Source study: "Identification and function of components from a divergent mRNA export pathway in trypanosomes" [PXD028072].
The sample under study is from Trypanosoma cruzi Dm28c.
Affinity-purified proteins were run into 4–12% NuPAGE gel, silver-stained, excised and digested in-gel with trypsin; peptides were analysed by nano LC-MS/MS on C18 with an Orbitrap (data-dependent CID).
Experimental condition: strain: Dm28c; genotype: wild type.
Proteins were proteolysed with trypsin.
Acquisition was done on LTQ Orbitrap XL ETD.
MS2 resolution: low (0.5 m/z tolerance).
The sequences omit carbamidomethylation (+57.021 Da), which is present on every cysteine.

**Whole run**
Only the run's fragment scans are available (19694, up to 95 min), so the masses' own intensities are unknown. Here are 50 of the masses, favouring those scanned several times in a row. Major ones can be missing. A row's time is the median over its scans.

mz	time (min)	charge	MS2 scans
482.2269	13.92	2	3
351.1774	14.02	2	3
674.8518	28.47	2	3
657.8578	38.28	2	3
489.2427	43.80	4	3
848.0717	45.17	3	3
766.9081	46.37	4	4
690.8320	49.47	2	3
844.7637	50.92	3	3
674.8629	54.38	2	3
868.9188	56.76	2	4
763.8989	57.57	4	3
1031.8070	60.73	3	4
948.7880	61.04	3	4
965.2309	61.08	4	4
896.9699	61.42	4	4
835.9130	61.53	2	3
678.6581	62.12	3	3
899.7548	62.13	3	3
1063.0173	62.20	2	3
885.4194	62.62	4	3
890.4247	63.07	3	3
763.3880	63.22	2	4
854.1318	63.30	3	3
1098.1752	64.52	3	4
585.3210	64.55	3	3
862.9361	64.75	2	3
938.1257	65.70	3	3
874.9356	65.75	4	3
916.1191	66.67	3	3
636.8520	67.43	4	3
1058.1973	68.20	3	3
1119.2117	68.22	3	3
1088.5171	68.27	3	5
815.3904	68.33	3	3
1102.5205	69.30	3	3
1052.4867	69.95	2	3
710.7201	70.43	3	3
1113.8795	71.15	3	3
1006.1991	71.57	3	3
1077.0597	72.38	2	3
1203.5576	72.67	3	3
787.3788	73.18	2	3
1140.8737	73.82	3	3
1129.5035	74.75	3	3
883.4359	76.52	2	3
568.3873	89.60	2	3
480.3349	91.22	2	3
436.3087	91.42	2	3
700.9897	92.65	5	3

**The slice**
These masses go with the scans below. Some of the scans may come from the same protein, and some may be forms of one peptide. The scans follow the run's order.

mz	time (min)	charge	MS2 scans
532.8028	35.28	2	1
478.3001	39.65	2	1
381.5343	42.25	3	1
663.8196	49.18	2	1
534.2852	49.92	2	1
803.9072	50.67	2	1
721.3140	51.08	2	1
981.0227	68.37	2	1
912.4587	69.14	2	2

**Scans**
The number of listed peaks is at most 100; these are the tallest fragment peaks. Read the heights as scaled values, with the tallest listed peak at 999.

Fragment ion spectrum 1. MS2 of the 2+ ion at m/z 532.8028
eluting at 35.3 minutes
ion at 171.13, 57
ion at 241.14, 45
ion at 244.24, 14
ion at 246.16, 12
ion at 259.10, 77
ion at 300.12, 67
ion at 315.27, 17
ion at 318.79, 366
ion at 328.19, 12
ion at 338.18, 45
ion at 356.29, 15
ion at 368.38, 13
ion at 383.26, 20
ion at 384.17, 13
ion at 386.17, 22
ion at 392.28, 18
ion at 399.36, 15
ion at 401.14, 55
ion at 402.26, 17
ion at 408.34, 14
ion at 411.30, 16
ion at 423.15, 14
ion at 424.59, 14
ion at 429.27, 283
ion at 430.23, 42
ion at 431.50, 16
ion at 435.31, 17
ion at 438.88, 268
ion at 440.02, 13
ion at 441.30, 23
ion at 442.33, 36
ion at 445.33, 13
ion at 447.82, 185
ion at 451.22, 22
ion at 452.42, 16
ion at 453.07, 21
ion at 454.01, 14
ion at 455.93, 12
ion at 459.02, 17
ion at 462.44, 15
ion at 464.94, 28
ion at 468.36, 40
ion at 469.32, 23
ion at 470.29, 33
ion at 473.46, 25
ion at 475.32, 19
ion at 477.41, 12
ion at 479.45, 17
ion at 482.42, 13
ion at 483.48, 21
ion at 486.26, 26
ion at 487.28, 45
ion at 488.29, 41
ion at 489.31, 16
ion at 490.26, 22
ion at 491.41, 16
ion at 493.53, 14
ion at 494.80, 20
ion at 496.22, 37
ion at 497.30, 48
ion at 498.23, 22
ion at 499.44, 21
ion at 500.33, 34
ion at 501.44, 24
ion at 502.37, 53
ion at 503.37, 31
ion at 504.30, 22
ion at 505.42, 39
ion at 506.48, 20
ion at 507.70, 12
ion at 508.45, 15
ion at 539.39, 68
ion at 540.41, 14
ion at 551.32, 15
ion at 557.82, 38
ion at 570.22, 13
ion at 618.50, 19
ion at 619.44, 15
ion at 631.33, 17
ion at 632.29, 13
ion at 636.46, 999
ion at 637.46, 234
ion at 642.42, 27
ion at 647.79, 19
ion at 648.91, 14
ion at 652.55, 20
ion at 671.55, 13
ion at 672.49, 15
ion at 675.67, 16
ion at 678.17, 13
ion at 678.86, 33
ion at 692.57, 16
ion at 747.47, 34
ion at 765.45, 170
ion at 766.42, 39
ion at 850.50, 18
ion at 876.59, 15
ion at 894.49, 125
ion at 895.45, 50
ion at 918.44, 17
Assignments:
y(4): 442.33
y(5): 539.39
y(6): 636.46
y(6)^2: 318.79
y(7): 765.45
y(8): 894.49
y(8)^2: 447.82
y(9)^2: 497.30
b(2): 171.13
b(3): 300.12
b(4): 429.27
y(7)-H2O: 747.47
y(8)-H2O^2: 438.88
a(4): 401.14
b(4) 13C: 430.23
y(5) 13C: 540.41
y(6) 13C: 637.46
y(7) 13C: 766.42
y(8) 13C: 895.45
Peptide call: AVEEPPPVVK
Chance of being right: 0.99

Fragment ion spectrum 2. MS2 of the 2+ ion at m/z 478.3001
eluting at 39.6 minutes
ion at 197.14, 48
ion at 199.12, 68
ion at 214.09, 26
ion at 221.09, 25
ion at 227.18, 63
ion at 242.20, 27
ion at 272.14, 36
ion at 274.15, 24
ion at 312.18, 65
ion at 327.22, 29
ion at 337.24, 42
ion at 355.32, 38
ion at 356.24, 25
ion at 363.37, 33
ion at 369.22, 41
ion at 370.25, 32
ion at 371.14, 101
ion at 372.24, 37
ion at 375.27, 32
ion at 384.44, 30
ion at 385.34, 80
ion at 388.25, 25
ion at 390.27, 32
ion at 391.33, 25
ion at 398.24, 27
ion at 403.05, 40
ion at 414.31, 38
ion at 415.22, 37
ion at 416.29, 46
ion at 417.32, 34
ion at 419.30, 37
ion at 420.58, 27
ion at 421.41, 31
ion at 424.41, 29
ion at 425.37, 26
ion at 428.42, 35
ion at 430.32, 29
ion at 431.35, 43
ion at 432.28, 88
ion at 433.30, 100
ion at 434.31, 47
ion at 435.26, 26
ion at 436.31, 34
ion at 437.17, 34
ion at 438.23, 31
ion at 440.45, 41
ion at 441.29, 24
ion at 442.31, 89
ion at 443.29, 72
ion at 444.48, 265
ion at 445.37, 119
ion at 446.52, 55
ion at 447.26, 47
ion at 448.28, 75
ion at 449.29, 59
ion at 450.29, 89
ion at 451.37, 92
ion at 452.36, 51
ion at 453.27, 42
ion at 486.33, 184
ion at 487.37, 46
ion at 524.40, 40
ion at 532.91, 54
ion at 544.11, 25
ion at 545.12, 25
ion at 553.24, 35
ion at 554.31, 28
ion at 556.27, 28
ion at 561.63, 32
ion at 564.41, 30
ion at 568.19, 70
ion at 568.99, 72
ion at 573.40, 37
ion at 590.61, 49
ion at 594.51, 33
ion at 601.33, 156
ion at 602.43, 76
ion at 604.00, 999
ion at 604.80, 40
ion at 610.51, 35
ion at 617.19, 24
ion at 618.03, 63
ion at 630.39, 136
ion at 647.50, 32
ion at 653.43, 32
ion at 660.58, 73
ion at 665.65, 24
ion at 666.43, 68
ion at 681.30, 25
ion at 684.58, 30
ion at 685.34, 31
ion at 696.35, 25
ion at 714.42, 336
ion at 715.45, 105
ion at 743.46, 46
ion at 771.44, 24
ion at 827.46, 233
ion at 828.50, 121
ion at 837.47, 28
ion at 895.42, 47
Assignments:
y(2): 272.14
y(3): 385.34
y(4): 486.33
y(5): 601.33
y(6): 714.42
y(7): 827.46
b(2): 242.20
b(3): 355.32
b(3)-H2O: 337.24
b(6)-H2O: 666.43
a(4): 442.31
y(4) 13C: 487.37
y(5) 13C: 602.43
y(6) 13C: 715.45
y(7) 13C: 828.50
Peptide call: KLLDTLPR
Chance of being right: 0.99

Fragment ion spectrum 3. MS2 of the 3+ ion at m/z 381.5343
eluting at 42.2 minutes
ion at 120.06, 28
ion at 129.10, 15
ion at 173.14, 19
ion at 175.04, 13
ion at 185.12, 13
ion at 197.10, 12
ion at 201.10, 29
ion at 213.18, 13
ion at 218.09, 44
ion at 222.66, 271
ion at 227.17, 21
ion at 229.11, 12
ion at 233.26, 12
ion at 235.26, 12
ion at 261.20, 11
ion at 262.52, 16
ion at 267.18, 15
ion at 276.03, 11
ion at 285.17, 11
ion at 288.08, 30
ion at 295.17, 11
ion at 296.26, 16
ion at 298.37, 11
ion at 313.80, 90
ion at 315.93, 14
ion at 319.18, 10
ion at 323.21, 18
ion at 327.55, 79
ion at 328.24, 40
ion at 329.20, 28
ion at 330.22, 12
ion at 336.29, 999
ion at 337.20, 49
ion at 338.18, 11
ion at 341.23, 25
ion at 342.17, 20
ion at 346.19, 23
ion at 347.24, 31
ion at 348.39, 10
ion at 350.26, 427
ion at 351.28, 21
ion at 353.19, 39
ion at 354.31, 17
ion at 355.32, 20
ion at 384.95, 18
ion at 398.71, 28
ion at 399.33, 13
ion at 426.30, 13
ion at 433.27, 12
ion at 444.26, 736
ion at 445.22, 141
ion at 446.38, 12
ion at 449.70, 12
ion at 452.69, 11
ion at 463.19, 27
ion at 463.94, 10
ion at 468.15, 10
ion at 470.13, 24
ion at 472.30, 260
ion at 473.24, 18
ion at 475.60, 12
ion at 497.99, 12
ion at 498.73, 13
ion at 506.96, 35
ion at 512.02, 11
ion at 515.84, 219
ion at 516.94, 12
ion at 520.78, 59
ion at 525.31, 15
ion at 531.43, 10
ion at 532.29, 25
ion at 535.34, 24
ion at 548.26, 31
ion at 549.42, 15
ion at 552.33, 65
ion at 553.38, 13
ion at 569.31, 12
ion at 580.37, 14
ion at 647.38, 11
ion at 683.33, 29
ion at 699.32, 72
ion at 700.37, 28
Assignments:
y(2): 218.09
y(3): 347.24
y(4): 444.26
y(4)^2: 222.66
b(4): 552.33
b(5): 699.32
b(5)^2: 350.26
b(6)^2: 398.71
b(7)^2: 463.19
y(2)-NH3: 201.10
y(4) 13C: 445.22
b(4) 13C: 553.38
b(5) 13C: 700.37
Peptide call: FKEFFPEAK
Chance of being right: 0.99

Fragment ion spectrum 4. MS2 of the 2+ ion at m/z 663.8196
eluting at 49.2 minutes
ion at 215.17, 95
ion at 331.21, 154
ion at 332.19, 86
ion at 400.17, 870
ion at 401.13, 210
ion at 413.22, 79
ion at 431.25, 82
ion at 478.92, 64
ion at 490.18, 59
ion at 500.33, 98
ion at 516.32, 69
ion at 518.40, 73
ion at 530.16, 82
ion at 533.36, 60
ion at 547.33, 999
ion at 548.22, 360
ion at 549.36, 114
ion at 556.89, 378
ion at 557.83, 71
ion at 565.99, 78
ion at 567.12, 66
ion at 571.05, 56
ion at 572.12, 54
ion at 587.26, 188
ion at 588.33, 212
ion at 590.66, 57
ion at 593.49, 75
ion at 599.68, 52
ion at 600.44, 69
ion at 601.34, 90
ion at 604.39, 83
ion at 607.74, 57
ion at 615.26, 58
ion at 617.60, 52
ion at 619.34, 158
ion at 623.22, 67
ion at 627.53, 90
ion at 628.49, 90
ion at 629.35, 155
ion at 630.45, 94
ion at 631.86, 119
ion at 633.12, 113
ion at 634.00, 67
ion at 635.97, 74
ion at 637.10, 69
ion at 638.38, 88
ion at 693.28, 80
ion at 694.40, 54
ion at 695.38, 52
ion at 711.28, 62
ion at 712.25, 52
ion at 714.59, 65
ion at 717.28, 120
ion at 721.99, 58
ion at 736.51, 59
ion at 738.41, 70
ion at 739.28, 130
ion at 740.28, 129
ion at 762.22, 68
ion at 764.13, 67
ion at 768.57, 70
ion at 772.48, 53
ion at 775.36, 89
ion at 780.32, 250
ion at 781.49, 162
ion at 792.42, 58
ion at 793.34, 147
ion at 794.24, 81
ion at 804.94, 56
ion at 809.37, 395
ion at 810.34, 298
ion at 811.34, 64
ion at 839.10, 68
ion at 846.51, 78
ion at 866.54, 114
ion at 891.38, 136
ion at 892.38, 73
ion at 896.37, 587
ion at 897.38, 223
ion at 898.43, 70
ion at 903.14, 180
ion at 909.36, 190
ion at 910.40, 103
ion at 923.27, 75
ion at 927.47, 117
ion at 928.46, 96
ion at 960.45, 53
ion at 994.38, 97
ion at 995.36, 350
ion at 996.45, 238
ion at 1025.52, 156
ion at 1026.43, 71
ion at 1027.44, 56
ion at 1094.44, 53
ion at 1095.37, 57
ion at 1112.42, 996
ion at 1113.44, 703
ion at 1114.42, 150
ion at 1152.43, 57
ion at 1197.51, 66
Assignments:
y(3): 400.17
y(4): 547.33
y(6): 809.37
y(7): 896.37
y(8): 1025.52
y(9): 1112.42
y(9)^2: 556.89
b(2): 215.17
b(4): 431.25
b(7): 780.32
b(8): 927.47
b(10): 1152.43
y(6)-NH3: 792.42
y(9)-H2O: 1094.44
y(9)-NH3: 1095.37
b(4)-H2O: 413.22
b(7)-H2O: 762.22
b(8)-H2O: 909.36
y(3) 13C: 401.13
y(4) 13C: 548.22
b(7) 13C: 781.49
y(7) 13C: 897.38
b(8)-H2O 13C: 910.40
y(8) 13C: 1026.43
y(9) 13C: 1113.44
Peptide call: TISESFDFPQR
Chance of being right: 0.99

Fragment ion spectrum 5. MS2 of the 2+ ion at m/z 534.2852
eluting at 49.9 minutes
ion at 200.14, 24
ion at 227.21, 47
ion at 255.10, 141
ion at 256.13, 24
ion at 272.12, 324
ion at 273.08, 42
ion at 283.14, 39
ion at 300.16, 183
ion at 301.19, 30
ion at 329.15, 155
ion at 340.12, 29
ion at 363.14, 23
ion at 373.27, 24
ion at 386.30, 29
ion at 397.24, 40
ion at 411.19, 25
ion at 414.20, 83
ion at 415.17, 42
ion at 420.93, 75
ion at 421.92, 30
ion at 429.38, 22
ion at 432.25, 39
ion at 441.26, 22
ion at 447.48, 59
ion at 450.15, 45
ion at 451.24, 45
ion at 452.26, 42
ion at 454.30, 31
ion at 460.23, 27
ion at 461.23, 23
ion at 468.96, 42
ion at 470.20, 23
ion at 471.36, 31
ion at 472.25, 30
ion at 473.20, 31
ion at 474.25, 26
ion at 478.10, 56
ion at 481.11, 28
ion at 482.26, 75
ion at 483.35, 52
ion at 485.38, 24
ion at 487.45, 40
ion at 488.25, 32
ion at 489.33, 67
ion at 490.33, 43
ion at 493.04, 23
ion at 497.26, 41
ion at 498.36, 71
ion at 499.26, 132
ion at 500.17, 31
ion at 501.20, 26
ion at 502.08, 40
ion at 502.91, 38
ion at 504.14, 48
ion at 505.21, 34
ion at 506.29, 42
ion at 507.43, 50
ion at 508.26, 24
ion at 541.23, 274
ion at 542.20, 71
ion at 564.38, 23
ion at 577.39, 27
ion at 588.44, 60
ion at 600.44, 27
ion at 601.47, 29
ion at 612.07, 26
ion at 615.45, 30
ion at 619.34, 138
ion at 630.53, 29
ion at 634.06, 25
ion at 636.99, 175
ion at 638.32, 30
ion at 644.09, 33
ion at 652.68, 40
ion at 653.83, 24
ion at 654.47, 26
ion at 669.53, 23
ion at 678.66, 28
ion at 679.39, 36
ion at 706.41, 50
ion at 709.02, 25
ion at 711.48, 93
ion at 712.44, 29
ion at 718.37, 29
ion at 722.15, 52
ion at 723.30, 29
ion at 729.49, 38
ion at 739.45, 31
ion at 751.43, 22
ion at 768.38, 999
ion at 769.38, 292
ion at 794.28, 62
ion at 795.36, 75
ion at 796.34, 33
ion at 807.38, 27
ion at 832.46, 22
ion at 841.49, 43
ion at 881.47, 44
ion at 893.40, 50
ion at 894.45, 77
Assignments:
y(5): 541.23
y(7): 711.48
y(8): 768.38
y(9): 881.47
b(2): 300.16
b(4): 414.20
b(7): 739.45
b(9): 893.40
y(2)-NH3: 255.10
a(5): 499.26
y(2) or a(2): 272.12
y(3) or a(3): 329.15
y(5) 13C: 542.20
y(7) 13C: 712.44
y(8) 13C: 769.38
Peptide call: WIGGLPDGPR
Chance of being right: 0.99

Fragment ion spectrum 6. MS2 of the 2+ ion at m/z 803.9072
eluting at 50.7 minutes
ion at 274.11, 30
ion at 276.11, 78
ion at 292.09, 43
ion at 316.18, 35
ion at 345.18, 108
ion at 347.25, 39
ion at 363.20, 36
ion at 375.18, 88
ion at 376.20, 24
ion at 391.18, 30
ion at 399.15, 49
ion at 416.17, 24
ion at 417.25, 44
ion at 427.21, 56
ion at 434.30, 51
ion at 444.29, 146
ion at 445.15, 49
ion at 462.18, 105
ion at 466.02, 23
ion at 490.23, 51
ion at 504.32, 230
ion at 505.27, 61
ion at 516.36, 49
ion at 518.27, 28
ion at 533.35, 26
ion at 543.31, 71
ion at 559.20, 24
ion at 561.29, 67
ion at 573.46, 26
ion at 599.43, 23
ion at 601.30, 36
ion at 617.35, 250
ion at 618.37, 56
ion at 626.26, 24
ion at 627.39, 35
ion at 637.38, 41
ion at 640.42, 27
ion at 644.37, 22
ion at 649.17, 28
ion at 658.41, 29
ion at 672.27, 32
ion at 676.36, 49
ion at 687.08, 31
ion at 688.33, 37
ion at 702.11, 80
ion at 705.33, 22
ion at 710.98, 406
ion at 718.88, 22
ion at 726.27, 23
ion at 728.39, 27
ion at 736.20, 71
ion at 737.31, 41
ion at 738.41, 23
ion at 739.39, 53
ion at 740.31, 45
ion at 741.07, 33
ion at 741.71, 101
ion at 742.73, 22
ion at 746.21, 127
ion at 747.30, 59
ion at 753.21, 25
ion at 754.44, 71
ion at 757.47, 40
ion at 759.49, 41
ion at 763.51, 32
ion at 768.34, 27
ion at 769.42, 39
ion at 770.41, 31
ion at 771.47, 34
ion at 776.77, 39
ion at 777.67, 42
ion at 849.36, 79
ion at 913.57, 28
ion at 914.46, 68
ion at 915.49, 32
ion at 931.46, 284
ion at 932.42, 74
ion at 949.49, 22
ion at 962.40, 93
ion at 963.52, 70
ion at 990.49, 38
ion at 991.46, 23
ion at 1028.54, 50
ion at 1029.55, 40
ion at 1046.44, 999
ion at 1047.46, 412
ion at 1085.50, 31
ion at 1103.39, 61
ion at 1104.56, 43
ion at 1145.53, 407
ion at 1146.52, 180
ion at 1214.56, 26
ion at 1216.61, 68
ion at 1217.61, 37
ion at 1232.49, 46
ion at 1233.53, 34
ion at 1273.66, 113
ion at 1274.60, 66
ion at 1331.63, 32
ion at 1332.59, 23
Assignments:
y(2): 276.11
y(3): 375.18
y(4): 504.32
y(5): 617.35
y(6): 746.21
y(8): 931.46
y(9): 1046.44
y(10): 1145.53
y(11): 1216.61
y(12): 1273.66
y(13)^2: 710.98
b(4): 391.18
b(5): 462.18
b(6): 561.29
b(7): 676.36
b(10): 990.49
b(11): 1103.39
b(12): 1232.49
b(13): 1331.63
y(6)-H2O: 728.39
y(8)-NH3: 914.46
y(9)-H2O: 1028.54
b(3)-H2O: 316.18
b(5)-H2O: 444.29
b(6)-H2O: 543.31
b(11)-H2O: 1085.50
b(12)-H2O: 1214.56
a(4): 363.20
a(6): 533.35
a(10): 962.40
y(3) 13C: 376.20
b(5)-H2O 13C: 445.15
y(4) 13C: 505.27
y(5) 13C: 618.37
y(6) 13C: 747.30
y(8)-NH3 13C: 915.49
y(8) 13C: 932.42
b(10) 13C: 991.46
y(9)-H2O 13C: 1029.55
y(9) 13C: 1047.46
b(11) 13C: 1104.56
y(10) 13C: 1146.52
y(11) 13C: 1217.61
b(12) 13C: 1233.53
y(12) 13C: 1274.60
b(13) 13C: 1332.59
Peptide call: VSFGAVDQGEIEVTR
Chance of being right: 0.99

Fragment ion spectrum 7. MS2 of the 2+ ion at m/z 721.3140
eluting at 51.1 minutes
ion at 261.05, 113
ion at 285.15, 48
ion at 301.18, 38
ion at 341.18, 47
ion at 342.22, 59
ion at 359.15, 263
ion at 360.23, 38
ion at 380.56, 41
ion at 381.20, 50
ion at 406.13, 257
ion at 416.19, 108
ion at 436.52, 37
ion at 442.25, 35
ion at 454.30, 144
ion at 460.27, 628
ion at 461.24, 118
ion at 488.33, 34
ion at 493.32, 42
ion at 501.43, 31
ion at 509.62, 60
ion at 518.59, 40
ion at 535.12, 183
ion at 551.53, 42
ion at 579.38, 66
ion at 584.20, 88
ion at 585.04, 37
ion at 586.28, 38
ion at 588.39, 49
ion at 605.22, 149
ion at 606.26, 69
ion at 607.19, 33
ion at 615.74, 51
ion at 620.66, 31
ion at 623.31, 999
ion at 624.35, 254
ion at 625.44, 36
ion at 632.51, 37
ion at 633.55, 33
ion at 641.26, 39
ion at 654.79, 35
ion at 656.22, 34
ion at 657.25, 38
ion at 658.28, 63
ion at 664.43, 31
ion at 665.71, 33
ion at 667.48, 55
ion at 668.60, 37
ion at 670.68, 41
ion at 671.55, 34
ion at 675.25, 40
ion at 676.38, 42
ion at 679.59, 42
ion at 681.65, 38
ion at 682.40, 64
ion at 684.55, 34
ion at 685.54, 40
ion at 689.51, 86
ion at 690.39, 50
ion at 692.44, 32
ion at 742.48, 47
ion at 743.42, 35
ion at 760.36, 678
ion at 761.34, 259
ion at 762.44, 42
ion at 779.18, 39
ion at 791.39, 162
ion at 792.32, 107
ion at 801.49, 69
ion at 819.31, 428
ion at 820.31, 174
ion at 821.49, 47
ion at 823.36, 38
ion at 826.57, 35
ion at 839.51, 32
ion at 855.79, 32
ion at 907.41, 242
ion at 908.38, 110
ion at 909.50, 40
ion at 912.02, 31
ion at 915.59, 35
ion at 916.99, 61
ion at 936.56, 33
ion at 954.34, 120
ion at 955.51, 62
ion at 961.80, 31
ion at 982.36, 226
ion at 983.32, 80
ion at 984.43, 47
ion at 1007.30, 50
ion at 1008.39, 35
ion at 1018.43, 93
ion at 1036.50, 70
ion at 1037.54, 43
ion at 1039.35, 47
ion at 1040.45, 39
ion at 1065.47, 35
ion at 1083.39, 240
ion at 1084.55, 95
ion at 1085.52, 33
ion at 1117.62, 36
Assignments:
y(3): 359.15
y(4): 460.27
y(5): 623.31
y(6): 760.36
y(7): 907.41
y(7)^2: 454.30
y(8): 1036.50
y(9)^2: 584.20
b(3): 406.13
b(4): 535.12
b(6): 819.31
b(7): 982.36
b(8): 1083.39
y(3)-H2O: 341.18
y(4)-H2O: 442.25
y(5)-H2O: 605.22
y(8)-H2O: 1018.43
b(8)-H2O: 1065.47
a(7): 954.34
y(3) 13C: 360.23
y(4) 13C: 461.24
y(5) 13C: 624.35
y(6) 13C: 761.34
b(6) 13C: 820.31
y(7) 13C: 908.38
b(7) 13C: 983.32
y(8) 13C: 1037.54
b(8) 13C: 1084.55
Peptide call: [Gln->pyro-Glu]-QYMEFHYTPSR
Chance of being right: 0.99

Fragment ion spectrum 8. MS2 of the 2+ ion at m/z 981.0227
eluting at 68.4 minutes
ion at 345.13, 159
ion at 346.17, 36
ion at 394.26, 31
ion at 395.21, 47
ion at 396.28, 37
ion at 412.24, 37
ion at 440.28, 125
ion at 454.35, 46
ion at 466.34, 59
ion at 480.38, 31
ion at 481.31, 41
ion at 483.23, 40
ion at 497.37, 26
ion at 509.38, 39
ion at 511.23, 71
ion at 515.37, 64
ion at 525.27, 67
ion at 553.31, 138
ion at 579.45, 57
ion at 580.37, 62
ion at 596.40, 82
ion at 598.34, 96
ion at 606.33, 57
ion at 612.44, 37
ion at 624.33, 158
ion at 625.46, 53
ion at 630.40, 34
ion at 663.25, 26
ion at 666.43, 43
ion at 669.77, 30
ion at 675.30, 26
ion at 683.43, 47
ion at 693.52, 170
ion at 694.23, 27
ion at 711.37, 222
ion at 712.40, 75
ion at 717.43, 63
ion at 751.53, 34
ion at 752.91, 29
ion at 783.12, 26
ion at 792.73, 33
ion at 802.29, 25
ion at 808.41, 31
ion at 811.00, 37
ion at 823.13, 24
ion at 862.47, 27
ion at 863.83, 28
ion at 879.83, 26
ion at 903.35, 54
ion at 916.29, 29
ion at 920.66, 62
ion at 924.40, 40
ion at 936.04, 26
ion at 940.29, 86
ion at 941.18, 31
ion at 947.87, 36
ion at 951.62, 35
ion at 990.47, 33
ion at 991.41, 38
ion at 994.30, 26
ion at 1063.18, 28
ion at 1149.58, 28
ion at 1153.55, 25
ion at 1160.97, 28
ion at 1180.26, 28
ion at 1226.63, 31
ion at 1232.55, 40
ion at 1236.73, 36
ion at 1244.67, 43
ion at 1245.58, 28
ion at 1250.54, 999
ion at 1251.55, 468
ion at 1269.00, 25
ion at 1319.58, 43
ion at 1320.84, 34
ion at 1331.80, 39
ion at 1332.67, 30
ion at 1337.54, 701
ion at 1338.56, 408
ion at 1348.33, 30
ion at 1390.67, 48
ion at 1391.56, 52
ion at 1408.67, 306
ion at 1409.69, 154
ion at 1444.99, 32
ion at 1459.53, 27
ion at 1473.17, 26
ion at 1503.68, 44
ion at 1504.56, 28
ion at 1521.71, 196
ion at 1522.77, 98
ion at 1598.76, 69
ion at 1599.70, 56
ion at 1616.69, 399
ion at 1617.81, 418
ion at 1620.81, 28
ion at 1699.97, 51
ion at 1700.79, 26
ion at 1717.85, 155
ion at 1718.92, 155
Assignments:
y(3): 345.13
y(5): 515.37
y(6): 630.40
y(7): 717.43
y(8): 903.35
y(9): 990.47
y(10): 1153.55
y(11): 1250.54
y(12): 1337.54
y(13): 1408.67
y(14): 1521.71
y(15): 1620.81
b(5): 440.28
b(6): 553.31
b(7): 624.33
b(8): 711.37
b(9): 808.41
b(12): 1244.67
b(16): 1616.69
b(17): 1717.85
y(11)-H2O: 1232.55
y(12)-H2O: 1319.58
y(13)-H2O: 1390.67
y(13)-NH3: 1391.56
b(7)-H2O: 606.33
b(8)-H2O: 693.52
b(12)-H2O: 1226.63
b(16)-H2O: 1598.76
a(5): 412.24
a(6): 525.27
a(7): 596.40
a(8): 683.43
b(7) 13C: 625.46
b(8) 13C: 712.40
b(12) 13C: 1245.58
y(11) 13C: 1251.55
y(12) 13C: 1338.56
y(13) 13C: 1409.69
y(14) 13C: 1522.77
b(16)-H2O 13C: 1599.70
b(16) 13C: 1617.81
b(17) 13C: 1718.92
Peptide call: GGILVLASPYSWSDGITPK
Chance of being right: 0.99

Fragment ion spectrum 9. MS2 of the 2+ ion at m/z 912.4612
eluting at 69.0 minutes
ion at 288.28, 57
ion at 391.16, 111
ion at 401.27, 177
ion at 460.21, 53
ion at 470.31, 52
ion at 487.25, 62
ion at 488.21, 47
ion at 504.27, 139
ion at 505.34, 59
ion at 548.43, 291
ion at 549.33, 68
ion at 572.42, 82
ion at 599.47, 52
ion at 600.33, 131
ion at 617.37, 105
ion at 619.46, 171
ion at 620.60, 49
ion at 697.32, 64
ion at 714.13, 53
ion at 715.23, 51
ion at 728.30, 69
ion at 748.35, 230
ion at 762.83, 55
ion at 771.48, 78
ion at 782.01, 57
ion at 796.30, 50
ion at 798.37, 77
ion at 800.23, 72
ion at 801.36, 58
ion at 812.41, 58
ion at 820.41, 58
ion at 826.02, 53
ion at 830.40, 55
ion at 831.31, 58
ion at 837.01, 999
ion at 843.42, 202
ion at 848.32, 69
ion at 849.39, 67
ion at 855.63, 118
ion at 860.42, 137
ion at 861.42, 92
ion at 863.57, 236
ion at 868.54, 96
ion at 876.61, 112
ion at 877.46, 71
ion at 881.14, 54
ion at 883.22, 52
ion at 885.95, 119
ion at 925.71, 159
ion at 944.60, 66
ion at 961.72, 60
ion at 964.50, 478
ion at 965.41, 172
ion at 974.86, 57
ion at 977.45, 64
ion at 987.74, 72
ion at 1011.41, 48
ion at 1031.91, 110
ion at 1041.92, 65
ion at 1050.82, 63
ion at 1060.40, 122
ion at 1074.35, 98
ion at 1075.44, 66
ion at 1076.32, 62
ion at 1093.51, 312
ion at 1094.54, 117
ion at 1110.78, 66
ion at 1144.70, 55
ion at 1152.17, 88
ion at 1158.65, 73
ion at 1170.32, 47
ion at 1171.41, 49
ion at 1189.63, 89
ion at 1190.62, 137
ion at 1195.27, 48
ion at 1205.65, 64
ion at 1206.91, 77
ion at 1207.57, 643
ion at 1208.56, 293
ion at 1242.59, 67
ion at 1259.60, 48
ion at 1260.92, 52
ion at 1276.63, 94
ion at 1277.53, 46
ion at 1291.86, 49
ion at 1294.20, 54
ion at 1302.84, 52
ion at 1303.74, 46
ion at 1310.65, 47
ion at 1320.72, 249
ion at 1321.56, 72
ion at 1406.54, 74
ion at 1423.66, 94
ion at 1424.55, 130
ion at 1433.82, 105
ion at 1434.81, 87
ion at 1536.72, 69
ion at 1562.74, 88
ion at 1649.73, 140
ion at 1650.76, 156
Assignments:
y(2): 288.28
y(3): 401.27
y(4): 548.43
y(5): 619.46
y(6): 748.35
y(7): 863.57
y(8): 964.50
y(9): 1093.51
y(10): 1207.57
y(11): 1320.72
y(12): 1433.82
y(13): 1562.74
y(13)^2: 782.01
y(14)^2: 855.63
b(3): 391.16
b(4): 504.27
b(5): 617.37
b(7): 860.42
b(10): 1205.65
b(11): 1276.63
b(12): 1423.66
b(13): 1536.72
b(14): 1649.73
y(10)-H2O: 1189.63
y(10)-NH3: 1190.62
b(4)-NH3: 487.25
b(5)-NH3: 600.33
b(7)-NH3: 843.42
b(11)-NH3: 1259.60
b(12)-NH3: 1406.54
b(4) 13C: 505.34
y(4) 13C: 549.33
y(5) 13C: 620.60
b(7) 13C: 861.42
y(8) 13C: 965.41
y(9) 13C: 1094.54
y(10) 13C: 1208.56
b(11) 13C: 1277.53
y(11) 13C: 1321.56
y(12) 13C: 1434.81
b(14) 13C: 1650.76
Peptide call: NFELLNETDEAFLIR
Chance of being right: 0.99

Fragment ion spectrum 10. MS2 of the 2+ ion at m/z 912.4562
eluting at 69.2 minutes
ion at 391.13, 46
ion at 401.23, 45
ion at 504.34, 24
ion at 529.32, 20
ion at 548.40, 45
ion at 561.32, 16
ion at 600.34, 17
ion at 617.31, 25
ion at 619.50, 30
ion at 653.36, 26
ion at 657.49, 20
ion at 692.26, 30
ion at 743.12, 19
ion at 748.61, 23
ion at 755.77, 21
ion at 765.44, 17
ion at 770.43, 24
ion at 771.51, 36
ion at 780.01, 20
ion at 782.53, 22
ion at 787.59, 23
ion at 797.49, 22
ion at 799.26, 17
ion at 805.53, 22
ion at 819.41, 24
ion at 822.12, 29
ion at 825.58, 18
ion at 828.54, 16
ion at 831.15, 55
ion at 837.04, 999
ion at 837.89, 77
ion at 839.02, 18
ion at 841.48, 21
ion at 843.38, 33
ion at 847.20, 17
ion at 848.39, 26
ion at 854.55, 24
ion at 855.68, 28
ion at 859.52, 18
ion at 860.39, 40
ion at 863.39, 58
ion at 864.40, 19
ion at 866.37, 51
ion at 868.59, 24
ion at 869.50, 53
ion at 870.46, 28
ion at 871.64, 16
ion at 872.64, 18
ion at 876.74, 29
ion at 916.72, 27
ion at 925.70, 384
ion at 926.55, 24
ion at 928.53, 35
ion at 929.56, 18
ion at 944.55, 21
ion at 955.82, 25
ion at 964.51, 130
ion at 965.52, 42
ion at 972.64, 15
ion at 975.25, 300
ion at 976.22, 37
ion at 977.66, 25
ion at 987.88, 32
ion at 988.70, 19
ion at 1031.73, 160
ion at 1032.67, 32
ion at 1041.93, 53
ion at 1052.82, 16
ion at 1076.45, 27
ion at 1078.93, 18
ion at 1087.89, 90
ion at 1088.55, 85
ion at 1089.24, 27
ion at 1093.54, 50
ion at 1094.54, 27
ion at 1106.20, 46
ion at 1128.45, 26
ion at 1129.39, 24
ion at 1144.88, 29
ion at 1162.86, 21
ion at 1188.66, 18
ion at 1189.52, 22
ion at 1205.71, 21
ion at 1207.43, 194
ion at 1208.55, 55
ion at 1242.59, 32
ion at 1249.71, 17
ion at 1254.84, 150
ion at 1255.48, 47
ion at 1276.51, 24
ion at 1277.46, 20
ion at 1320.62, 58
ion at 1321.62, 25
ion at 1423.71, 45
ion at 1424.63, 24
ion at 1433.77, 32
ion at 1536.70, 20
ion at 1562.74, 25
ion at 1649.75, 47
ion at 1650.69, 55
The same precursor as scan 9 and at about the same time. The peaks in common include scan 9's y(4), y(7), y(8), y(9), y(10), y(11), y(12) and y(13).
Assignments:
y(3): 401.23
y(4): 548.40
y(7): 863.39
y(8): 964.51
y(9): 1093.54
y(10): 1207.43
y(11): 1320.62
y(12): 1433.77
y(13): 1562.74
b(3): 391.13
b(4): 504.34
b(5): 617.31
b(7): 860.39
b(11): 1276.51
b(12): 1423.71
b(13): 1536.70
b(14): 1649.75
y(10)-H2O: 1189.52
b(7)-NH3: 843.38
y(7) 13C: 864.40
y(8) 13C: 965.52
y(9) 13C: 1094.54
y(10) 13C: 1208.55
b(11) 13C: 1277.46
y(11) 13C: 1321.62
b(12) 13C: 1424.63
b(14) 13C: 1650.69
Peptide call: NFELLNETDEAFLIR
Chance of being right: 0.90

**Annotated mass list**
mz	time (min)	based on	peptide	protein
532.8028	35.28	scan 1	AVEEPPPVVK	Methyltransferase type 11 domain-containing protein (V5AUM3)
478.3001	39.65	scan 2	KLLDTLPR	Methyltransferase type 11 domain-containing protein (V5AUM3)
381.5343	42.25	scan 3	FKEFFPEAK	Methyltransferase type 11 domain-containing protein (V5AUM3)
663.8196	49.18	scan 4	TISESFDFPQR	Methyltransferase type 11 domain-containing protein (V5AUM3)
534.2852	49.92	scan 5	WIGGLPDGPR	Methyltransferase type 11 domain-containing protein (V5AUM3)
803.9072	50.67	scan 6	VSFGAVDQGEIEVTR	Methyltransferase type 11 domain-containing protein (V5AUM3)
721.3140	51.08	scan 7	[Gln->pyro-Glu]-QYMEFHYTPSR	Methyltransferase type 11 domain-containing protein (V5AUM3)
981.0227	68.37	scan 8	GGILVLASPYSWSDGITPK	Methyltransferase type 11 domain-containing protein (V5AUM3)
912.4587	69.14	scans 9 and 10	NFELLNETDEAFLIR	Methyltransferase type 11 domain-containing protein (V5AUM3)

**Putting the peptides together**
- Scans 1, 2, 3, 4, 5, 6, 7, 8, 9 and 10: 9 peptides of Methyltransferase type 11 domain-containing protein (TCDM_07419, V5AUM3). These scans cover residues 103-112, 143-153, 162-172, 177-185, 240-254, 326-333, 338-356, 359-368 and 380-394 of its 413 residues.